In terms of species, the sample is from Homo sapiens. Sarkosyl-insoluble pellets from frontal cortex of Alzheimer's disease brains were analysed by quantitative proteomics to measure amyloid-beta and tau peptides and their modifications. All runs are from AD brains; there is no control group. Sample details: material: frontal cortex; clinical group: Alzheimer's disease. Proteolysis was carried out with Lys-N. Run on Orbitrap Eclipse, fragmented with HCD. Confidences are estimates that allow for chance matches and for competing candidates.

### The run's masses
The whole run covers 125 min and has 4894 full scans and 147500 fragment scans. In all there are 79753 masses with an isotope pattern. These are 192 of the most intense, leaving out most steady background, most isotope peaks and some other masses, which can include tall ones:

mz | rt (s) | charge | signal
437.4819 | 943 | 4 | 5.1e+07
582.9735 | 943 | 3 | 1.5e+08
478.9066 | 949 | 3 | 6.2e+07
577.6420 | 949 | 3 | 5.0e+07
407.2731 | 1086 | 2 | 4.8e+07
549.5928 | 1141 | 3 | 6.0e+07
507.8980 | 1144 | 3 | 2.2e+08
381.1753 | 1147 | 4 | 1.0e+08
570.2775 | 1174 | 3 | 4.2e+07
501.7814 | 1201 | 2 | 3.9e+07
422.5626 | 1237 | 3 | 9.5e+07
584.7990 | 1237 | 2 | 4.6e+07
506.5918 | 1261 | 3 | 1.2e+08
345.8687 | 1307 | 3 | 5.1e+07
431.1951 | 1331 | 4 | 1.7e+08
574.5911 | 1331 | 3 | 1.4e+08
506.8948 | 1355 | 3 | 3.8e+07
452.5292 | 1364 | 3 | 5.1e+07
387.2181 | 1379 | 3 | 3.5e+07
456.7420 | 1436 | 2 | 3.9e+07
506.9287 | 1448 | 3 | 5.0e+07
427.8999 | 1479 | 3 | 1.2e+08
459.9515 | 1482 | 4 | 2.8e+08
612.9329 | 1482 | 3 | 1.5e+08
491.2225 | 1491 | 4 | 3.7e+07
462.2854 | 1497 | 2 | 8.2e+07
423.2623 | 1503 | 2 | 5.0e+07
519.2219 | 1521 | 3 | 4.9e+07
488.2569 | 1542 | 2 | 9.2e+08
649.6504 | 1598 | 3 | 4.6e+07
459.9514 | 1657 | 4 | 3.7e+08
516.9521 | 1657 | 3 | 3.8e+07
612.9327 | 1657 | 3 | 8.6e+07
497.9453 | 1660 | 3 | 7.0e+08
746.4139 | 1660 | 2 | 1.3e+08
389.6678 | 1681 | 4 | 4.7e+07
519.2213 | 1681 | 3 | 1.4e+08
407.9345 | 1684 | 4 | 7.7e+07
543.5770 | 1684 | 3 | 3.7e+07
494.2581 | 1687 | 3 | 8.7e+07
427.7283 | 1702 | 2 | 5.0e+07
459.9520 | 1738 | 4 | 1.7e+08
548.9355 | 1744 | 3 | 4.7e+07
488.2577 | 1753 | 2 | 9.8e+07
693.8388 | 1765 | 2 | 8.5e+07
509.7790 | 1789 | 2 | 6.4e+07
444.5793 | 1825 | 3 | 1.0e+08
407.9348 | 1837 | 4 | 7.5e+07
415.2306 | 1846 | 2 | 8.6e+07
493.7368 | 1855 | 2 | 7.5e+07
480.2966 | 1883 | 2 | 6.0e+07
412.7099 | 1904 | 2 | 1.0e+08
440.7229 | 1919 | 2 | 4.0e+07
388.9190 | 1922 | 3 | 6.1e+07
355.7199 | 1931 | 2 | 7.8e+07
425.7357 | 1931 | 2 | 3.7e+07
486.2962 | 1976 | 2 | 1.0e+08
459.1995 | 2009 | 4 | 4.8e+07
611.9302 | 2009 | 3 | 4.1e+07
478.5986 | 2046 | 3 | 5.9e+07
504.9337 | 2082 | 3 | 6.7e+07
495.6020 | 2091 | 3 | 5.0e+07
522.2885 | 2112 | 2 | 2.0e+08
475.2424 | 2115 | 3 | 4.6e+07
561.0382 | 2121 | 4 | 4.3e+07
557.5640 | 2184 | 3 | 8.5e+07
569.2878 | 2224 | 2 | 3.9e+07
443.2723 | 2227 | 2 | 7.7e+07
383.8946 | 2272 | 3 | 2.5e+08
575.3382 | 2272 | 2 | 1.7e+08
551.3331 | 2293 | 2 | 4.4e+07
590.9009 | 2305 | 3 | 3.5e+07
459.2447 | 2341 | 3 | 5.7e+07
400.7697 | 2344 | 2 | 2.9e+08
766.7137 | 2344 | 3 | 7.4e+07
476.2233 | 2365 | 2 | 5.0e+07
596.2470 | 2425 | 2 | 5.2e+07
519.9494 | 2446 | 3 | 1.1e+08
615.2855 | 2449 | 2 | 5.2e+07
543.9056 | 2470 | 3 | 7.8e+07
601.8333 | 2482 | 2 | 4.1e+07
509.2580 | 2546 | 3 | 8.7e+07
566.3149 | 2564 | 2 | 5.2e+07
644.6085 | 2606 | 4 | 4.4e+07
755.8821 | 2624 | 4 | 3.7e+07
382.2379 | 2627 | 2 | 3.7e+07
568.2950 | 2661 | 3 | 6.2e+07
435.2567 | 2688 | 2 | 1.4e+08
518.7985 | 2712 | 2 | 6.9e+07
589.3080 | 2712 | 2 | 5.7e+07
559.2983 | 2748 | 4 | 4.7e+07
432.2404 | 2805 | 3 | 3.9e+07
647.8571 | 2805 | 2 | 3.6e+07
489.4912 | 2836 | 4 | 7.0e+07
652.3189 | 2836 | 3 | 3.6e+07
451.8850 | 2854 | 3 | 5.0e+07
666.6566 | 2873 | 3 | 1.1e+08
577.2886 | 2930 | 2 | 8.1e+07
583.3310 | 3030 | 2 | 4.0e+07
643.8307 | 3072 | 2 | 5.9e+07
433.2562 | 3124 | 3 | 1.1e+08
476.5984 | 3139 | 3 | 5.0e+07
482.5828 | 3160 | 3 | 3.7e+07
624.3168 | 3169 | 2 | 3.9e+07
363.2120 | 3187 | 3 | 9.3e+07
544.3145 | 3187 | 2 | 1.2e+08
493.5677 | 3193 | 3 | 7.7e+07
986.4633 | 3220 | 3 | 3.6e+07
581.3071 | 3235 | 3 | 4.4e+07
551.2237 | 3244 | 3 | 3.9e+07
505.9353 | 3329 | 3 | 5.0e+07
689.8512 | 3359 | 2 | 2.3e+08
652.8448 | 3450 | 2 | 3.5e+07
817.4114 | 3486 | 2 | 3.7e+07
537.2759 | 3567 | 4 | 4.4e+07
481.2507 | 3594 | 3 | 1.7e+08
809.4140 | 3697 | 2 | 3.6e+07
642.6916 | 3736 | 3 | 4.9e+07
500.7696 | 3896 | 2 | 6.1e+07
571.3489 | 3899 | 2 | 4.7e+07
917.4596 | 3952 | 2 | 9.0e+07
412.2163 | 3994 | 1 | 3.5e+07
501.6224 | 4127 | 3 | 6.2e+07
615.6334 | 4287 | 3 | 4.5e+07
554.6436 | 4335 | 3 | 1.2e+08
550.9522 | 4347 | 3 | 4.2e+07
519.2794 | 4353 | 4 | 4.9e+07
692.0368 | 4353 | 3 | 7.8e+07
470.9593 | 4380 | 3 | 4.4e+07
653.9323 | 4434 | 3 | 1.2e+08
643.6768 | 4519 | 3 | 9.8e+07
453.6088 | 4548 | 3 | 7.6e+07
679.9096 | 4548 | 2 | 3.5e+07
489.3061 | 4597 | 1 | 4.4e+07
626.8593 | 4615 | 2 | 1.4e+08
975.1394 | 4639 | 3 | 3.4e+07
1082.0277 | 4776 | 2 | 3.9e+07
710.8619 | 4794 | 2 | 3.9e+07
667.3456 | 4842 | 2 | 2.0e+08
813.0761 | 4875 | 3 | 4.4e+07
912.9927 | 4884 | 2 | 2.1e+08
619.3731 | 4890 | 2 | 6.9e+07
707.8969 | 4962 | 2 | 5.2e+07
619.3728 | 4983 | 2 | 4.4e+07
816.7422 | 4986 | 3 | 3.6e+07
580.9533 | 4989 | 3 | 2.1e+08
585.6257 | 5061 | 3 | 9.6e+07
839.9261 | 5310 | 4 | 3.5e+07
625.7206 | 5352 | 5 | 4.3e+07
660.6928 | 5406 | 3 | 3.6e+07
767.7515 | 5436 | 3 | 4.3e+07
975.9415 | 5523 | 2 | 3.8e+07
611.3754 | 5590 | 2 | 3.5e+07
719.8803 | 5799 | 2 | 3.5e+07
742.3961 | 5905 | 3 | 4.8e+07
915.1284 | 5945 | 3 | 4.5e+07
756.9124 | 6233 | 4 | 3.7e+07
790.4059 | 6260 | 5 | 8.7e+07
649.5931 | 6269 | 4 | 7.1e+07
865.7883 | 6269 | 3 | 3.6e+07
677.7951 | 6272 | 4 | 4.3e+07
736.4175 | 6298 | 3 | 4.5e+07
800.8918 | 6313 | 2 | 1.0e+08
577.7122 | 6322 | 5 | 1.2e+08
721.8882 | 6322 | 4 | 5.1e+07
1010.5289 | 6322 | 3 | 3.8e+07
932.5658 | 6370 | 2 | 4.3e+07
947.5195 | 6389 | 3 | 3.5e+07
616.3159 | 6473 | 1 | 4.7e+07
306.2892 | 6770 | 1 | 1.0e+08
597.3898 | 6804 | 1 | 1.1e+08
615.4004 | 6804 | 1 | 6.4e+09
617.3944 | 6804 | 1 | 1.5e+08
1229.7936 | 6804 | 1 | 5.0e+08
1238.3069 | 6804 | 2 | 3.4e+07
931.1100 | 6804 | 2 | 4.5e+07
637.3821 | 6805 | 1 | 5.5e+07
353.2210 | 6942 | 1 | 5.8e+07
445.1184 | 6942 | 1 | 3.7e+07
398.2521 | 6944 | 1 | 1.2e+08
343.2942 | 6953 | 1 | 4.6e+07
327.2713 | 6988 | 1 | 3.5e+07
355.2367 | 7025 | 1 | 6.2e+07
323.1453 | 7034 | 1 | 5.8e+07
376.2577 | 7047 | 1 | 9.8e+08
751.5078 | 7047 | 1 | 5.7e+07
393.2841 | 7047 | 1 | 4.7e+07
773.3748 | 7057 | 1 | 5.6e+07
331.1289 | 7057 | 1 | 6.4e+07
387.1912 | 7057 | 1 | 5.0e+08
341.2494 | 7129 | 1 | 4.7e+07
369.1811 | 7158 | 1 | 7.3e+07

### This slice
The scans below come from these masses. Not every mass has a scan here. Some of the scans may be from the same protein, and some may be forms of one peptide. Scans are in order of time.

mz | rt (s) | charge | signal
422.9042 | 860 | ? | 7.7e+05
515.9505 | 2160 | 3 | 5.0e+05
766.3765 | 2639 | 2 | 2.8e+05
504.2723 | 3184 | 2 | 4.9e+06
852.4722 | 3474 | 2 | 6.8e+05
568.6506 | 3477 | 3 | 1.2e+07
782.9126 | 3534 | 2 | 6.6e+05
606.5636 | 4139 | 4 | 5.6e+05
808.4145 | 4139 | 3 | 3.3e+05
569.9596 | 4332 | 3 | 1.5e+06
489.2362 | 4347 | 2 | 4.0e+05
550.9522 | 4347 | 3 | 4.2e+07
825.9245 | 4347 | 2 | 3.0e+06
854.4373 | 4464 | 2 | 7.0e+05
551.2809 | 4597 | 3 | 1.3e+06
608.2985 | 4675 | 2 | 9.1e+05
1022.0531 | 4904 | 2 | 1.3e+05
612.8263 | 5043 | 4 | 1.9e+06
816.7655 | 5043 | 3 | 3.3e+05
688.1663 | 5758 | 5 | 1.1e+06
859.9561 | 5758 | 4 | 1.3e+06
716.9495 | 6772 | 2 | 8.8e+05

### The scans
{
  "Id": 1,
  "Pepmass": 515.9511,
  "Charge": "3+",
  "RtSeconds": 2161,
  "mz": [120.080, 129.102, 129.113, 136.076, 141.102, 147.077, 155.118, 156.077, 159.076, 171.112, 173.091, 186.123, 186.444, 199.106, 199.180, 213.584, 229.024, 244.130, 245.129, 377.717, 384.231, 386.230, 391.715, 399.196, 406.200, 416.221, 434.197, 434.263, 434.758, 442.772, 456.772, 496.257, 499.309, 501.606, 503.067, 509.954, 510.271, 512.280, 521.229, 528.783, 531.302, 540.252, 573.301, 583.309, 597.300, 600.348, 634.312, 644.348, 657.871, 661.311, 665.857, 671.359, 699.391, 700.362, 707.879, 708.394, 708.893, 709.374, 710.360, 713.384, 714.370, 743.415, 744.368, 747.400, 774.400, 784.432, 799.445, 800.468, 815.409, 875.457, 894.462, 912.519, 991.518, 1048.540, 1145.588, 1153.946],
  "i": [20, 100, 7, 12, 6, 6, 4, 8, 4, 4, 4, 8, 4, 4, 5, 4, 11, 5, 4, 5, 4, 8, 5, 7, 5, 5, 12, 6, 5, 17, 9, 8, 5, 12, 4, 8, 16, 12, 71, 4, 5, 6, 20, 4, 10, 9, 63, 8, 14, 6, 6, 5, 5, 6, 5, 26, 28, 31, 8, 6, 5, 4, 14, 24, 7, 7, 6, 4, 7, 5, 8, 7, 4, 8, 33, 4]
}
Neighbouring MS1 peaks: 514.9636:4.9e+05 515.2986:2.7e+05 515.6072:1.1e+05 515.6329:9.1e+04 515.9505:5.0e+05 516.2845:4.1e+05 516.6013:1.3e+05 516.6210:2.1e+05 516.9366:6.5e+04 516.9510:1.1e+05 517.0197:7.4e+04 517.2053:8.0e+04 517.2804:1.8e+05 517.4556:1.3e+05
Potential peptides:
- KSGKPGPFLLSGSRD: 0.99
Interpreted peaks: 521.229: y5; 634.312: y6; 1145.588: y11; 709.374: y14(2+); 747.400: y7; 120.080: Imm-F; 573.301: y11(2+); 510.271: p-NH3(3+); 434.197: y4; 456.772: b9(2+); 509.954: p-H2O(3+); 1048.540: y10; 186.123: int GK; 894.462: y8; 496.257: y9(2+); 912.519: b9; 129.113: Imm-R; 665.857: y13(2+); 700.362: y14-H2O(2+); 799.445: b8; 391.715: b8-NH3(2+); 991.518: y9; 245.129: int PF; 199.106: b2-NH3

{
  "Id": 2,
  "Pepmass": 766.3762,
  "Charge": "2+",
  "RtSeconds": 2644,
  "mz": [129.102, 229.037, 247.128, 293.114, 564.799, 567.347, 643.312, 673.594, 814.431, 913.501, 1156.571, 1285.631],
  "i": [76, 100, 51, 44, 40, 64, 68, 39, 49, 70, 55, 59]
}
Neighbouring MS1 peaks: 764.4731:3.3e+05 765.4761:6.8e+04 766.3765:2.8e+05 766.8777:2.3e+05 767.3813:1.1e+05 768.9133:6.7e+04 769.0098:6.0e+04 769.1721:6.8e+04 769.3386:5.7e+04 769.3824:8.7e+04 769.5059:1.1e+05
Potential peptides:
- KKEAELDVNEELD: 0.90
Interpreted peaks: 913.501: b8; 643.312: b11(2+); 1285.631: b11; 1156.571: b10; 247.128: y2; 814.431: b7

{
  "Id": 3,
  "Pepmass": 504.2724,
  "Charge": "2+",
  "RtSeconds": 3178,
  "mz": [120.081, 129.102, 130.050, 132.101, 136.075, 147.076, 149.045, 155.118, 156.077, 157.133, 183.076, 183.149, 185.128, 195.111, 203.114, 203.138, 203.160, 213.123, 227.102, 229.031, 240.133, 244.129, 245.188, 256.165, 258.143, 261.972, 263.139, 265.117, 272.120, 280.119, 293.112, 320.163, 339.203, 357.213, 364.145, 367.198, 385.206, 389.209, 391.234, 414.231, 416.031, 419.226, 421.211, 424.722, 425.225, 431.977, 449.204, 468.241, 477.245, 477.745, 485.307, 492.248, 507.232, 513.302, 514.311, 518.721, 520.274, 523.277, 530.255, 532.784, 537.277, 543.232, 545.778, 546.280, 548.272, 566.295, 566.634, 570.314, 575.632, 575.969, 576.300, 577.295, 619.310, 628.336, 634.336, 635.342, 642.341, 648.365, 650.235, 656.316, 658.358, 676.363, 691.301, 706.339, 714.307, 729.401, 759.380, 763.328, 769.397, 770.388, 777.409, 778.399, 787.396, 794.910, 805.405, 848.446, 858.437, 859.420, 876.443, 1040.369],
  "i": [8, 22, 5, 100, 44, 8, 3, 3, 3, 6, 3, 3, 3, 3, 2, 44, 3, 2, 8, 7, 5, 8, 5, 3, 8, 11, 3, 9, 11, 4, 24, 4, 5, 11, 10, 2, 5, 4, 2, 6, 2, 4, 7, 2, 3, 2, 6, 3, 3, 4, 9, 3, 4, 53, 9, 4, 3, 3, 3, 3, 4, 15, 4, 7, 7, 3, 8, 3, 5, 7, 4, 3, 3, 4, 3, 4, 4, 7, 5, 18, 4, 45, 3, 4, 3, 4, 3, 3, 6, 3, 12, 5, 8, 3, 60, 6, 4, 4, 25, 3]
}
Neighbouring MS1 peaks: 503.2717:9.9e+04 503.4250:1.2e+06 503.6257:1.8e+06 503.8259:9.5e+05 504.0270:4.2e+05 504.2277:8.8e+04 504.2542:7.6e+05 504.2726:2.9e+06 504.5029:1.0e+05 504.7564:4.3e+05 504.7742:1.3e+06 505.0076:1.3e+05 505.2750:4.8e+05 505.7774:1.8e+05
Potential peptides:
- KEVGVYEAL: 0.99
Interpreted peaks: 132.101: y1; 805.405: b7; 513.302: b5; 676.363: b6; 203.138: y2; 136.075: Imm-Y; 876.443: b8; 293.112: int YE; 777.409: a7; 357.213: b3; 265.117: int YE-CO; 485.307: a5; 787.396: b7-H2O; 258.143: b2; 648.365: a6; 848.446: a8; 414.231: b4; 449.204: int GVYE; 385.206: int EVGV; 339.203: b3-H2O; 240.133: b2-H2O; 576.300: y5-H2O; 858.437: b8-H2O; 658.358: b6-H2O; 859.420: b8-NH3; 419.226: int VGVY; 256.165: int VGV; 263.139: int VY; 185.128: y2-H2O

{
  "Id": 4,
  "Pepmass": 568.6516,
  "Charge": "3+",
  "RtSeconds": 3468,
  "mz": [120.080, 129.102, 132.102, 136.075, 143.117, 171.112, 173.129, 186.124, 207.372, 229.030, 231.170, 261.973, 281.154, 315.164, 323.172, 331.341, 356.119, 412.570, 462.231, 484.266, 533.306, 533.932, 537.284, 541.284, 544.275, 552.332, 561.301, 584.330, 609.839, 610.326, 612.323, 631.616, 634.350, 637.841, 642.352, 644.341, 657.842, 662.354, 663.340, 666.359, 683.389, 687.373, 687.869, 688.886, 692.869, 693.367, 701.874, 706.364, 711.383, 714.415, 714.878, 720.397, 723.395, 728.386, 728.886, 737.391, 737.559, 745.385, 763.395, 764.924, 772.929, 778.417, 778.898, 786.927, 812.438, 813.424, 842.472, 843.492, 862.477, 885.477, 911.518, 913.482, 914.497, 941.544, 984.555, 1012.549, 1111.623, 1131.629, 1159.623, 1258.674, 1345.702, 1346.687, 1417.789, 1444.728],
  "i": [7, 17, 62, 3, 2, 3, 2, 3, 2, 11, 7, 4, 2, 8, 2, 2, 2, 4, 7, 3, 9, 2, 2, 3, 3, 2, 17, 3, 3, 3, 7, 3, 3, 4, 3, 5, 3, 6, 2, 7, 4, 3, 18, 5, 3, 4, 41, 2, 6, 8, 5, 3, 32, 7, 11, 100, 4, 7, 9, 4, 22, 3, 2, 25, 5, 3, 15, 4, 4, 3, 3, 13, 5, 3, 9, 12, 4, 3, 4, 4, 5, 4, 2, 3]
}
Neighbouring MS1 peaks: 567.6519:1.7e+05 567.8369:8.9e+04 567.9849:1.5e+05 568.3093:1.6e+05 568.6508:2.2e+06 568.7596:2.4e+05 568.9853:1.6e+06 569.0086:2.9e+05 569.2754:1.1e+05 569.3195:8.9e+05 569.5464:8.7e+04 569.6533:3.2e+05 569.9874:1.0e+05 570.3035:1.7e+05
Potential peptides:
- KGEFVTTVQQRGAAVI: 0.99
Interpreted peaks: 737.391: b14(2+); 132.102: y1; 701.874: b13(2+); 786.927: b15(2+); 561.301: b5; 842.472: y8; 728.886: b14-NH3(2+); 533.306: a5; 763.395: b7; 714.415: y7; 315.164: b3; 728.386: b14-H2O(2+); 745.385: b7-H2O; 462.231: b4; 666.359: b12(2+); 120.080: Imm-F; 231.170: y2; 662.354: b6; 644.341: b6-H2O; 637.841: b11(2+); 862.477: b8; 693.367: b13-NH3(2+); 171.112: int AV; 778.417: b15-NH3(2+); 634.350: a6; 692.869: b13-H2O(2+); 657.842: b12-NH3(2+); 186.124: b2; 544.275: b5-NH3; 941.544: y9; 281.154: b5(2+); 143.117: int AV-CO

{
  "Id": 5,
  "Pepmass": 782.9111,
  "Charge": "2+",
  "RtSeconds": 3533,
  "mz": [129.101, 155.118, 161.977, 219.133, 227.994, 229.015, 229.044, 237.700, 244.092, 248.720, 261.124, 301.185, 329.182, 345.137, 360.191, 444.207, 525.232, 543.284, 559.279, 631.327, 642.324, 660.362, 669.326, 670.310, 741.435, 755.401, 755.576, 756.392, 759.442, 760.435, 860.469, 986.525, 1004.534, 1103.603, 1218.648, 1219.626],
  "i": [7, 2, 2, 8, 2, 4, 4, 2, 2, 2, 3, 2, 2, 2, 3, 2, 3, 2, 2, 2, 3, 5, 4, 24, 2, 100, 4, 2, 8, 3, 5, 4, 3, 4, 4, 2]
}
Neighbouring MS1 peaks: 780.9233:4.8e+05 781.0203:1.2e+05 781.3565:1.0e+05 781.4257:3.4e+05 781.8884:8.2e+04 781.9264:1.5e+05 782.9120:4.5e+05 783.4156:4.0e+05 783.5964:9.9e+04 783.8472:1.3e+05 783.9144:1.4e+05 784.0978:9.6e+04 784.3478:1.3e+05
Potential peptides:
- KTAPYVVTGSVDQTV: 0.95
Interpreted peaks: 759.442: b7; 219.133: y2; 660.362: b6; 986.525: b10-H2O; 1103.603: b11; 1004.534: b10; 329.182: y3-H2O; 444.207: y4-H2O; 543.284: b5-H2O; 301.185: b3

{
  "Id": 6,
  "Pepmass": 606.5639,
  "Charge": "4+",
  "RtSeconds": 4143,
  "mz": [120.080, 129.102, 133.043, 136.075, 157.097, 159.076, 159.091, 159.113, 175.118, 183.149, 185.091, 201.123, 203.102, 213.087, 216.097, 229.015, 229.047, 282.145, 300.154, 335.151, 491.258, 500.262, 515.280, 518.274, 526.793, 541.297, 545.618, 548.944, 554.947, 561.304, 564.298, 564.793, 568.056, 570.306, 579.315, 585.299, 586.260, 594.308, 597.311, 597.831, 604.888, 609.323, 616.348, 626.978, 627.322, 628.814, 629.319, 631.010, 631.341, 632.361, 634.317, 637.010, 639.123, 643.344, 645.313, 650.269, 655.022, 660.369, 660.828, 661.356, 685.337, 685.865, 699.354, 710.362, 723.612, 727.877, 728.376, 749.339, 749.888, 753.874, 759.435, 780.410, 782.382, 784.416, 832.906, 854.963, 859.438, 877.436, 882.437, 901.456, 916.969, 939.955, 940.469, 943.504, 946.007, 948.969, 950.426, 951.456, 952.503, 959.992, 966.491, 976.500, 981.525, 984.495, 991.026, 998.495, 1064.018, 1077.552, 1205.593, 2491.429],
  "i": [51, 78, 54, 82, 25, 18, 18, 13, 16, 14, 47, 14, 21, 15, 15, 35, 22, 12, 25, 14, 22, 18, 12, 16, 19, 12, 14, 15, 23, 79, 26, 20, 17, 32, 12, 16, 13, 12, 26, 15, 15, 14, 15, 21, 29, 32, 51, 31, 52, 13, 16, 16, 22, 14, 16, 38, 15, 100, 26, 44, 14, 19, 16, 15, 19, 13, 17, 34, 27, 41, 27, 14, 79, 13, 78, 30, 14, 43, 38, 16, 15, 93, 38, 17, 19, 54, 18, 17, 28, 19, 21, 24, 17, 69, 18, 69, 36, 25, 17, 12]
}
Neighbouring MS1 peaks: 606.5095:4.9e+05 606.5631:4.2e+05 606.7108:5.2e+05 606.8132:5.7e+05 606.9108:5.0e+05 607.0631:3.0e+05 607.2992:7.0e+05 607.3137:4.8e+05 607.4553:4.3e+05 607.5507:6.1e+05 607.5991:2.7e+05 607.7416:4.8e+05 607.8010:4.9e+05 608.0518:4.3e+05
Compared with scan 5, this peptide measures about 858.42 Da heavier. The peaks in common include scan 5's b6 and b7. Shifted by that mass: that scan's y2 to 1077.552 (y8 here).
Potential peptides:
- KTAPYVVTGSVDQTVKVWEC[Carbamidomethyl]R: 0.99
Interpreted peaks: 660.369: b6; 136.075: Imm-Y; 561.304: b5; 782.382: y13(2+); 832.906: y14(2+); 133.043: Imm-C(cam); 877.436: y6; 753.874: y12(2+); 650.269: y4; 882.437: y15(2+); 749.339: y5; 759.435: b7; 660.828: y10(2+); 1077.552: y8; 976.500: y7; 159.091: Imm-W; 1205.593: y9; 175.118: y1; 710.362: y11(2+); 335.151: y2; 643.344: b6-NH3; 594.308: y9-H2O(2+)

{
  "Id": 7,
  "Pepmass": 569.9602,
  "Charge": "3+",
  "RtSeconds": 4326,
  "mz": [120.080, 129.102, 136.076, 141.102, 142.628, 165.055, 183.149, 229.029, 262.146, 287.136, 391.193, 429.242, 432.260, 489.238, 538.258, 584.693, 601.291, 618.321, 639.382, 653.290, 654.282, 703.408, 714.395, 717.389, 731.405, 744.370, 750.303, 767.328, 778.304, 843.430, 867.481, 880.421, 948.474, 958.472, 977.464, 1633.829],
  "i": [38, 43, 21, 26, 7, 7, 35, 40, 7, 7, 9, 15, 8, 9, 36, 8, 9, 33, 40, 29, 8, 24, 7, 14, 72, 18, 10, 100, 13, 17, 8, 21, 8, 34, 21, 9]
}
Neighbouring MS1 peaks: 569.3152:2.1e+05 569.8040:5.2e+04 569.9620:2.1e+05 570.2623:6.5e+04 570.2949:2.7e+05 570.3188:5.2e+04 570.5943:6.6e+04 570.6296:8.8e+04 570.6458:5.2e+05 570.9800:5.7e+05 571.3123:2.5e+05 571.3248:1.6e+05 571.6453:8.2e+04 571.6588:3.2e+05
Potential peptides:
- [Carbamidomethyl]-KFVEGLPINDFSRE: 0.25
- KFVE[Carbamidomethyl]GLPINDFSRE: 0.20
Interpreted peaks (top candidate): 767.328: y6; 731.405: b6; 120.080: Imm-F; 538.258: y4; 618.321: b5; 653.290: y5; 703.408: a6; 880.421: y7; 977.464: y8; 750.303: y6-NH3; 489.238: y8(2+); 391.193: y3; 601.291: b5-NH3; 432.260: b3; 287.136: y2-NH3

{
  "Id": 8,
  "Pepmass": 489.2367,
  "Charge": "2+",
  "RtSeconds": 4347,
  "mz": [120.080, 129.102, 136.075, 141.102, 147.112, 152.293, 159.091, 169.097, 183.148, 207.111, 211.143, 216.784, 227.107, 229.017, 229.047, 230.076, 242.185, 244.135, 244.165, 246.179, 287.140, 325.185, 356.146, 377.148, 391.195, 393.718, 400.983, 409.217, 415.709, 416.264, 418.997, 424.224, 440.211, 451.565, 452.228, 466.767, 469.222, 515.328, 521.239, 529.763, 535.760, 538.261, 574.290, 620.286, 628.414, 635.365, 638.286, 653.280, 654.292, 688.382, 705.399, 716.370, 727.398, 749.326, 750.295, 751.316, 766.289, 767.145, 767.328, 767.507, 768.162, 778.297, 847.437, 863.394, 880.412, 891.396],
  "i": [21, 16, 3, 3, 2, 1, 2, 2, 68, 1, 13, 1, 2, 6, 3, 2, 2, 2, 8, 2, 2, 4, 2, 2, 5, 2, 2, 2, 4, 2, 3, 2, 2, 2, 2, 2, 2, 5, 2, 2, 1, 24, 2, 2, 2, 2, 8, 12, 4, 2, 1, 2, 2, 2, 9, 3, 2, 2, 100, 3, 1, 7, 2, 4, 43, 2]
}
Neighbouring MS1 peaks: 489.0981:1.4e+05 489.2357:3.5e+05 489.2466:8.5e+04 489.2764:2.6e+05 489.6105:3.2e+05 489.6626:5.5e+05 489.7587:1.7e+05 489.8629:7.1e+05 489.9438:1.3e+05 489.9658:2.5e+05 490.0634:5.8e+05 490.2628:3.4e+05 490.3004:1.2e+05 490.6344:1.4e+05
Potential peptides:
- PINDFSRE: 0.99
Interpreted peaks: 767.328: y6; 183.148: a2; 880.412: y7; 538.261: y4; 120.080: Imm-F; 211.143: b2; 653.280: y5; 750.295: y6-NH3; 391.195: y3; 325.185: b3; 415.709: b7(2+); 440.211: b4; 230.076: int ND; 521.239: y4-NH3

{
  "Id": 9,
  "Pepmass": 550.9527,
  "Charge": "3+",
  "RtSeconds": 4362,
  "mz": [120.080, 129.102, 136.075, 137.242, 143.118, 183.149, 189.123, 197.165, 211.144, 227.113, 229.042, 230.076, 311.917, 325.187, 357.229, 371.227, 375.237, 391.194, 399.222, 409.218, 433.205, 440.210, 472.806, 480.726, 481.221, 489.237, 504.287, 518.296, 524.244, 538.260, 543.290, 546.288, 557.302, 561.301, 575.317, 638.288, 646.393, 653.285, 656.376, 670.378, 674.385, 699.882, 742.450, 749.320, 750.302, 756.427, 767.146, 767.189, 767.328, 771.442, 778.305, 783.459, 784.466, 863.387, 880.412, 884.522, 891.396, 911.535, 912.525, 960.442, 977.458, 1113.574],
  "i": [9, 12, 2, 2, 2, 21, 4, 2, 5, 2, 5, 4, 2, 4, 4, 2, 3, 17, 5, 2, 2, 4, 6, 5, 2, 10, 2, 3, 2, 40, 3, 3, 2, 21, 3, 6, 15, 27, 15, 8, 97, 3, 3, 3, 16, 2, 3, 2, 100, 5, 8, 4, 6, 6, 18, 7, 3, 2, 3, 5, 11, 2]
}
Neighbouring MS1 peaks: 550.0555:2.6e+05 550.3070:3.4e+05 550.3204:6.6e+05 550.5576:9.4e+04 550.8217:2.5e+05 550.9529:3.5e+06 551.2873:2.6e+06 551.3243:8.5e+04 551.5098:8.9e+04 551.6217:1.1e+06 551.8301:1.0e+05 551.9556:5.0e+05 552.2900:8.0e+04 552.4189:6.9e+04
Against scan 8, the neutral mass is about 673.38 Da heavier. The two peak together, so the shorter may have broken off the longer in the ion source. The peaks in common include that scan's y3, y4, y5, y6 and y7. Moved by the same mass: that scan's b2 to 884.522 (b8 here).
Potential peptides:
- KFVEGLPINDFSRE: 0.99
Interpreted peaks: 767.328: y6; 674.385: b6; 538.260: y4; 653.285: y5; 183.149: int LP-CO; 561.301: b5; 880.412: y7; 391.194: y3; 750.302: y6-NH3; 656.376: b6-H2O; 646.393: a6; 977.458: y8; 489.237: y8(2+); 120.080: Imm-F; 884.522: b8; 863.387: y7-NH3; 960.442: y8-NH3; 480.726: y8-NH3(2+); 771.442: b7; 211.144: int LP; 399.222: int VEGL; 230.076: int ND; 440.210: int PIND; 325.187: int PIN; 357.229: b3-H2O; 543.290: b5-H2O; 749.320: y6-H2O; 375.237: b3; 433.205: int FVEG; 557.302: b10(2+)

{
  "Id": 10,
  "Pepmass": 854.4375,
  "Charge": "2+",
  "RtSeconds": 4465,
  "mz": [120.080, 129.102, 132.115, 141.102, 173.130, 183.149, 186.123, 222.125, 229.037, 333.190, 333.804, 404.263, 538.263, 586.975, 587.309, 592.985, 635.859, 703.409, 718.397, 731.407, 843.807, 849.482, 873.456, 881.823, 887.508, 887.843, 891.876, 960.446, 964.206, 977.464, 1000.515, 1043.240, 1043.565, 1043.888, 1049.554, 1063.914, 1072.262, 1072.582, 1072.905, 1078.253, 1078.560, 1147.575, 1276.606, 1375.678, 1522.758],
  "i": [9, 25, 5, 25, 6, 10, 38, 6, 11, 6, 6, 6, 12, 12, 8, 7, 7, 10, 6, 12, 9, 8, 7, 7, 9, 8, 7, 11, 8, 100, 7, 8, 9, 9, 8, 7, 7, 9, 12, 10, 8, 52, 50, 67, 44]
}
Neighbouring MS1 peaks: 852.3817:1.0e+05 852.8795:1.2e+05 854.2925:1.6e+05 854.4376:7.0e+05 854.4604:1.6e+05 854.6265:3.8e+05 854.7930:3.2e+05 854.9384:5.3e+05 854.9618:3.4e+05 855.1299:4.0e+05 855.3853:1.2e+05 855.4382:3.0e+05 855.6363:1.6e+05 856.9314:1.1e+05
Potential peptides:
- K[Carbamidomethyl]FVEGLPINDFSRE: 0.20
- [Carbamidomethyl]-KFVEGLPINDFSRE: 0.15
Interpreted peaks (top candidate): 977.464: y8; 1375.678: y12; 1147.575: y10; 1276.606: y11; 1522.758: y13; 731.407: b6; 538.263: y4; 960.446: y8-NH3; 703.409: a6; 120.080: Imm-F; 404.263: a3; 333.190: b2

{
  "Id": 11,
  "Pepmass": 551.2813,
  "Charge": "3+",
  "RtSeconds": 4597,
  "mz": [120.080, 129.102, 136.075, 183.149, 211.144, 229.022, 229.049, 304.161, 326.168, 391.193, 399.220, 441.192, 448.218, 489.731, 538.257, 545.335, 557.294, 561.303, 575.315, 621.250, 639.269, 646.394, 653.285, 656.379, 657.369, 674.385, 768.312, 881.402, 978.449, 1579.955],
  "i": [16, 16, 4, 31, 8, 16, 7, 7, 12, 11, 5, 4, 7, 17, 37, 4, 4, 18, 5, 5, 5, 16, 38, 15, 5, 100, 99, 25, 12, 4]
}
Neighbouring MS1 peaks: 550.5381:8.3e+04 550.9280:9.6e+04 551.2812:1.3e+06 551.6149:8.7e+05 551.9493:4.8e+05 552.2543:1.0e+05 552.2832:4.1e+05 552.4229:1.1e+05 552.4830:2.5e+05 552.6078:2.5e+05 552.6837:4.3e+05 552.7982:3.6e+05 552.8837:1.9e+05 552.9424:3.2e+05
Relative to scan 9, this peptide measures about 0.99 Da heavier. Recurring here: scan 9's b5, b6, y3, y4 and y5. Shifted by that mass, divided by the ion's charge: scan 9's y6 to 768.312, y7 to 881.402, y8 to 978.449, y8(2+) to 489.731.
Potential peptides:
- KFVEGLPIN[Deamidated]DFSRE: 0.99
Interpreted peaks: 674.385: b6; 768.312: y6; 653.285: y5; 538.257: y4; 183.149: int LP-CO; 881.402: y7; 561.303: b5; 489.731: y8(2+); 646.394: a6; 120.080: Imm-F; 656.379: b6-H2O; 978.449: y8; 326.168: int PIN[Deamidated]; 391.193: y3; 211.144: int LP; 304.161: y2; 657.369: b6-NH3; 399.220: int VEGL

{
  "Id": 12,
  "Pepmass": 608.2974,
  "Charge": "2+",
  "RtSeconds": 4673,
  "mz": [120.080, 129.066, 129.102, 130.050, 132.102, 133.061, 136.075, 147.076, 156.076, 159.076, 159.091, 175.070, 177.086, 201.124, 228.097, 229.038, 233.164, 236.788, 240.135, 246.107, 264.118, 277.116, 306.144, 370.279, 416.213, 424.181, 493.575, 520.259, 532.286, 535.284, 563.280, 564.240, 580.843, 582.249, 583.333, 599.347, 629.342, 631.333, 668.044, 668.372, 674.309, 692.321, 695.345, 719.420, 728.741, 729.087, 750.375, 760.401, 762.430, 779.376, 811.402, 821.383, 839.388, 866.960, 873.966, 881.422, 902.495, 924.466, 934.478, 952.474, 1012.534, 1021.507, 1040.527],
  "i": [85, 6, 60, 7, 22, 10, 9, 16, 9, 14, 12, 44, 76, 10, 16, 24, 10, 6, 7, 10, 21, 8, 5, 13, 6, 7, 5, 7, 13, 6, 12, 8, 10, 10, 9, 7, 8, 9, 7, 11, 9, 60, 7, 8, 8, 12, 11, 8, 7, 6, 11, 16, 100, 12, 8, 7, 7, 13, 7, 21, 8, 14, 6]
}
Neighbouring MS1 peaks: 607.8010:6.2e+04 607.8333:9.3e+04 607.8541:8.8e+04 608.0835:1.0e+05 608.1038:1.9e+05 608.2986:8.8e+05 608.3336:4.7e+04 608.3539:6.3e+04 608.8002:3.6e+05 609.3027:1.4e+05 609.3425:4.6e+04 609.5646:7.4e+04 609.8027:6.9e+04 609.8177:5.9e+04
Potential peptides:
- KESAFEFLSSA: 0.99
Interpreted peaks: 839.388: b7; 120.080: Imm-F; 177.086: y2; 692.321: b6; 175.070: int SS; 952.474: b8; 264.118: y3; 147.076: int SS-CO; 821.383: b7-H2O; 159.076: y2-H2O; 563.280: b5; 246.107: y3-H2O; 201.124: int LS; 674.309: b6-H2O; 277.116: int FE; 520.259: b9(2+); 240.135: b2-H2O; 535.284: a5; 416.213: b4; 306.144: int SAF

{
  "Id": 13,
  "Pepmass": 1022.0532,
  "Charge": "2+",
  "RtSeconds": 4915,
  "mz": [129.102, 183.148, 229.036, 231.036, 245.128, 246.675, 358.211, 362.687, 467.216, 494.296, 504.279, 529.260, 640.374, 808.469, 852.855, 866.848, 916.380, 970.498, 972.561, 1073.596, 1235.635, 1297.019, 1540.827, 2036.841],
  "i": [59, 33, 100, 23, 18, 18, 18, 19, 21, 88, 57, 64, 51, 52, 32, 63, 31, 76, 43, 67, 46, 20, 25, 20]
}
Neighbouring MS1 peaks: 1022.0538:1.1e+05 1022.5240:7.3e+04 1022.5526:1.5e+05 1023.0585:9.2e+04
Potential peptides:
- KAGAQALPAPPAPPGSQPFLQ: 0.60
Interpreted peaks: 970.498: y9; 1073.596: b12; 504.279: y4; 808.469: b9; 640.374: b7; 1235.635: y12; 358.211: int PFL

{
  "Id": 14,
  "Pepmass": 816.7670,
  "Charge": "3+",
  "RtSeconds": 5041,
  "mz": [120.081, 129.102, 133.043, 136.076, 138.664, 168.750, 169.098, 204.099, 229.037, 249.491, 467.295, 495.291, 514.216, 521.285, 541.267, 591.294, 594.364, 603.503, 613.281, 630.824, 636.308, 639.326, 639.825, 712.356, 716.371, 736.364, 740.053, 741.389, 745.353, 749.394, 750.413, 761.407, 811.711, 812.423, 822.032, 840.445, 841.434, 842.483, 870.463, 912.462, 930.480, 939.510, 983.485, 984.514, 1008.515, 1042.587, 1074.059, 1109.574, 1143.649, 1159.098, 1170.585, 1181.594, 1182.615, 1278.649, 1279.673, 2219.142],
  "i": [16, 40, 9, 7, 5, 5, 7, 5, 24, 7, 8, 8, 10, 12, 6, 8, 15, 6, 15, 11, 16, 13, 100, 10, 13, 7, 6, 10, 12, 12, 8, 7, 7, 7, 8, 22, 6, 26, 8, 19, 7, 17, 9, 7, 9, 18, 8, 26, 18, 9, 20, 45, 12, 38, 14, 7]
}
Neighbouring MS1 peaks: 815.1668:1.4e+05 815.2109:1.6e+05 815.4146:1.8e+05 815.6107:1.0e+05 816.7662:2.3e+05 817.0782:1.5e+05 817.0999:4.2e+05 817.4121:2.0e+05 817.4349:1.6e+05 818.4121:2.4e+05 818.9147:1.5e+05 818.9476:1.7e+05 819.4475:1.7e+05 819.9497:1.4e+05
Relative to scan 4, this peptide measures about 744.35 Da heavier. The peaks in common include scan 4's y8. Moved by the same mass, divided by the ion's charge: that scan's b2 to 930.480 (b8 here), b13(2+) to 1074.059 (b19(2+) here), b14(2+) to 1109.574 (b20(2+) here), b15(2+) to 1159.098 (b21(2+) here).
Potential peptides:
- KDDSWLKGEFVTTVQQRGAAVI: 0.90
Interpreted peaks: 842.483: y8; 1109.574: b20(2+); 912.462: b8-H2O; 1143.649: y11; 1042.587: y10; 120.081: Imm-F; 745.353: b6; 1159.098: b21(2+); 1074.059: b19(2+); 930.480: b8
Probable co-eluting peptide: KVPADTEVVC[Carbamidomethyl]APPTAYIDFARQ [z=3] - 521.285: y4; 636.308: y5; 749.394: y6; 840.445: b8; 939.510: b9; 1170.585: b11; 1181.594: y10; 1278.649: y11

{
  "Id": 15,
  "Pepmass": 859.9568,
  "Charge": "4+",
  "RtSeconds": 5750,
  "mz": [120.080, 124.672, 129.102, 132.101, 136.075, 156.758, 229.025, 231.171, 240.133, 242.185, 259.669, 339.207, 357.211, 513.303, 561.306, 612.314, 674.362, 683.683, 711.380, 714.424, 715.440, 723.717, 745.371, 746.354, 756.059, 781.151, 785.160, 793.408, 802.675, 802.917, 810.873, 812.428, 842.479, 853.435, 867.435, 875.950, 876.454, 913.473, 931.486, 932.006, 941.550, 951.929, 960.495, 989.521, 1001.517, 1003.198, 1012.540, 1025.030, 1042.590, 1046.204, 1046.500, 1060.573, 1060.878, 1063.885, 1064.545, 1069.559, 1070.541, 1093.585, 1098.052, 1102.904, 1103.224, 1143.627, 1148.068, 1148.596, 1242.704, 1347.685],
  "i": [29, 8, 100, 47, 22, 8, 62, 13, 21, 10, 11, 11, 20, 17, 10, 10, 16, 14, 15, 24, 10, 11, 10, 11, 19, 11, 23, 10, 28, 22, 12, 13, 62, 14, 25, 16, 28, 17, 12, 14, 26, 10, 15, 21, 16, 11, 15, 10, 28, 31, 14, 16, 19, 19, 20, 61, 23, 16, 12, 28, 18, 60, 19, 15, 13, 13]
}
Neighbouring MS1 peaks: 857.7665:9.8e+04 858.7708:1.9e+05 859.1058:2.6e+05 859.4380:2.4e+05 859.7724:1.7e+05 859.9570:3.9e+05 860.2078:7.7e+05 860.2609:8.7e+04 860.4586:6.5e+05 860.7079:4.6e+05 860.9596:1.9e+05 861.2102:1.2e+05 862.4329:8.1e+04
Against scan 14, the neutral mass is about 988.52 Da heavier. Shared peaks include that scan's y8, y10 and y11.
Potential peptides:
- KEVGVYEALKDDSWLKGEFVTTVQQRGAAVI: 0.99
Interpreted peaks: 842.479: y8; 1069.559: b29(3+); 1143.627: y11; 132.101: y1; 120.080: Imm-F; 876.454: b8; 1042.590: y10; 941.550: y9; 867.435: b15(2+); 714.424: y7; 136.075: Imm-Y; 989.521: b9; 240.133: b2-H2O; 357.211: b3; 513.303: b5; 1060.573: y29(3+); 1347.685: b12; 231.171: y2; 1242.704: y12; 931.486: b16(2+); 1098.052: b19(2+); 339.207: b3-H2O; 1003.198: b26(3+); 242.185: int LK

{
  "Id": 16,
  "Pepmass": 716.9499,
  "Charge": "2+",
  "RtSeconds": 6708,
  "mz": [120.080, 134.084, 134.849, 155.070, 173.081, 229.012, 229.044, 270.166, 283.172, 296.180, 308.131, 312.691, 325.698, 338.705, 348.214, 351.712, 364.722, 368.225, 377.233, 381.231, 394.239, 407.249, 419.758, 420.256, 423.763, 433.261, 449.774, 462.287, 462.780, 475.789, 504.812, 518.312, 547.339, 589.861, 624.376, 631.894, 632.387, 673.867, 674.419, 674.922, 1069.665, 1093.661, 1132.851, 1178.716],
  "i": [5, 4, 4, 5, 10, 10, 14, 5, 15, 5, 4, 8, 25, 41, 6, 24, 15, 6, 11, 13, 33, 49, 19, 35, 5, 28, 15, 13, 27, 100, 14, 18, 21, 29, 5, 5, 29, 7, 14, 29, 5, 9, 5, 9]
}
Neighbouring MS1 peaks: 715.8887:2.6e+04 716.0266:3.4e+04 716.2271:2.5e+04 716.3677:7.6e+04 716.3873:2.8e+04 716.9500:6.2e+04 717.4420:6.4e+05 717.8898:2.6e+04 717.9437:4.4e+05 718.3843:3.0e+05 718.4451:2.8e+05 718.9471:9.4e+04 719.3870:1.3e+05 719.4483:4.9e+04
Potential peptides: unassigned

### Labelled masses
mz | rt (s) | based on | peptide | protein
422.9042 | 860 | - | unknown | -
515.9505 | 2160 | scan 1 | KSGKPGPFLLSGSRD | PAFAH1B1
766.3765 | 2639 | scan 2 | KKEAELDVNEELD | PAFAH1B1
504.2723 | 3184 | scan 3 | KEVGVYEAL | MDH1
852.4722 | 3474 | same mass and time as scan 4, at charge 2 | KGEFVTTVQQRGAAVI | MDH1
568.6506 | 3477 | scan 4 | KGEFVTTVQQRGAAVI | MDH1
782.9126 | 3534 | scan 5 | KTAPYVVTGSVDQTV | PAFAH1B1
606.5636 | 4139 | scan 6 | KTAPYVVTGSVDQTVKVWEC[Carbamidomethyl]R | PAFAH1B1
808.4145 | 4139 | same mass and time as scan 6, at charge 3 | KTAPYVVTGSVDQTVKVWEC[Carbamidomethyl]R | PAFAH1B1
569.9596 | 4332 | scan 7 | [Carbamidomethyl]-KFVEGLPINDFSRE (only a guess) | MDH1, if the peptide is right
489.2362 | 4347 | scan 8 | PINDFSRE | MDH1
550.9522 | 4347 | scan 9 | KFVEGLPINDFSRE | MDH1
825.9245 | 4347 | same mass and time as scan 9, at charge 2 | KFVEGLPINDFSRE | MDH1
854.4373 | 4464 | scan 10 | K[Carbamidomethyl]FVEGLPINDFSRE (only a guess) | MDH1, if the peptide is right
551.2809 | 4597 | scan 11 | KFVEGLPIN[Deamidated]DFSRE | MDH1
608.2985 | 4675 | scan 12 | KESAFEFLSSA | MDH1
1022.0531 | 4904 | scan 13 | KAGAQALPAPPAPPGSQPFLQ (uncertain) | WIPF3, if the peptide is right
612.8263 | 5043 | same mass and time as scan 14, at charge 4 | KDDSWLKGEFVTTVQQRGAAVI | MDH1
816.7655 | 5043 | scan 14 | KDDSWLKGEFVTTVQQRGAAVI | MDH1
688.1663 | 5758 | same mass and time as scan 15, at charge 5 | KEVGVYEALKDDSWLKGEFVTTVQQRGAAVI | MDH1
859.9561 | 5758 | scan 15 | KEVGVYEALKDDSWLKGEFVTTVQQRGAAVI | MDH1
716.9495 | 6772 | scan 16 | unknown | -

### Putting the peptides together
- Scans 1, 2, 5 and 6: 4 peptides of Platelet-activating factor acetylhydrolase IB subunit beta (PAFAH1B1, P43034). These scans cover residues 32-44, 303-317 and 390-410 of its 410 residues.
- Scans 3, 4, 8, 9, 11, 12, 14 and 15: 7 peptides of Malate dehydrogenase, cytoplasmic (MDH1, P40925). These scans cover residues 205-235, 298-311 and 324-334 of its 334 residues. Scans 7 and 10 may belong here too.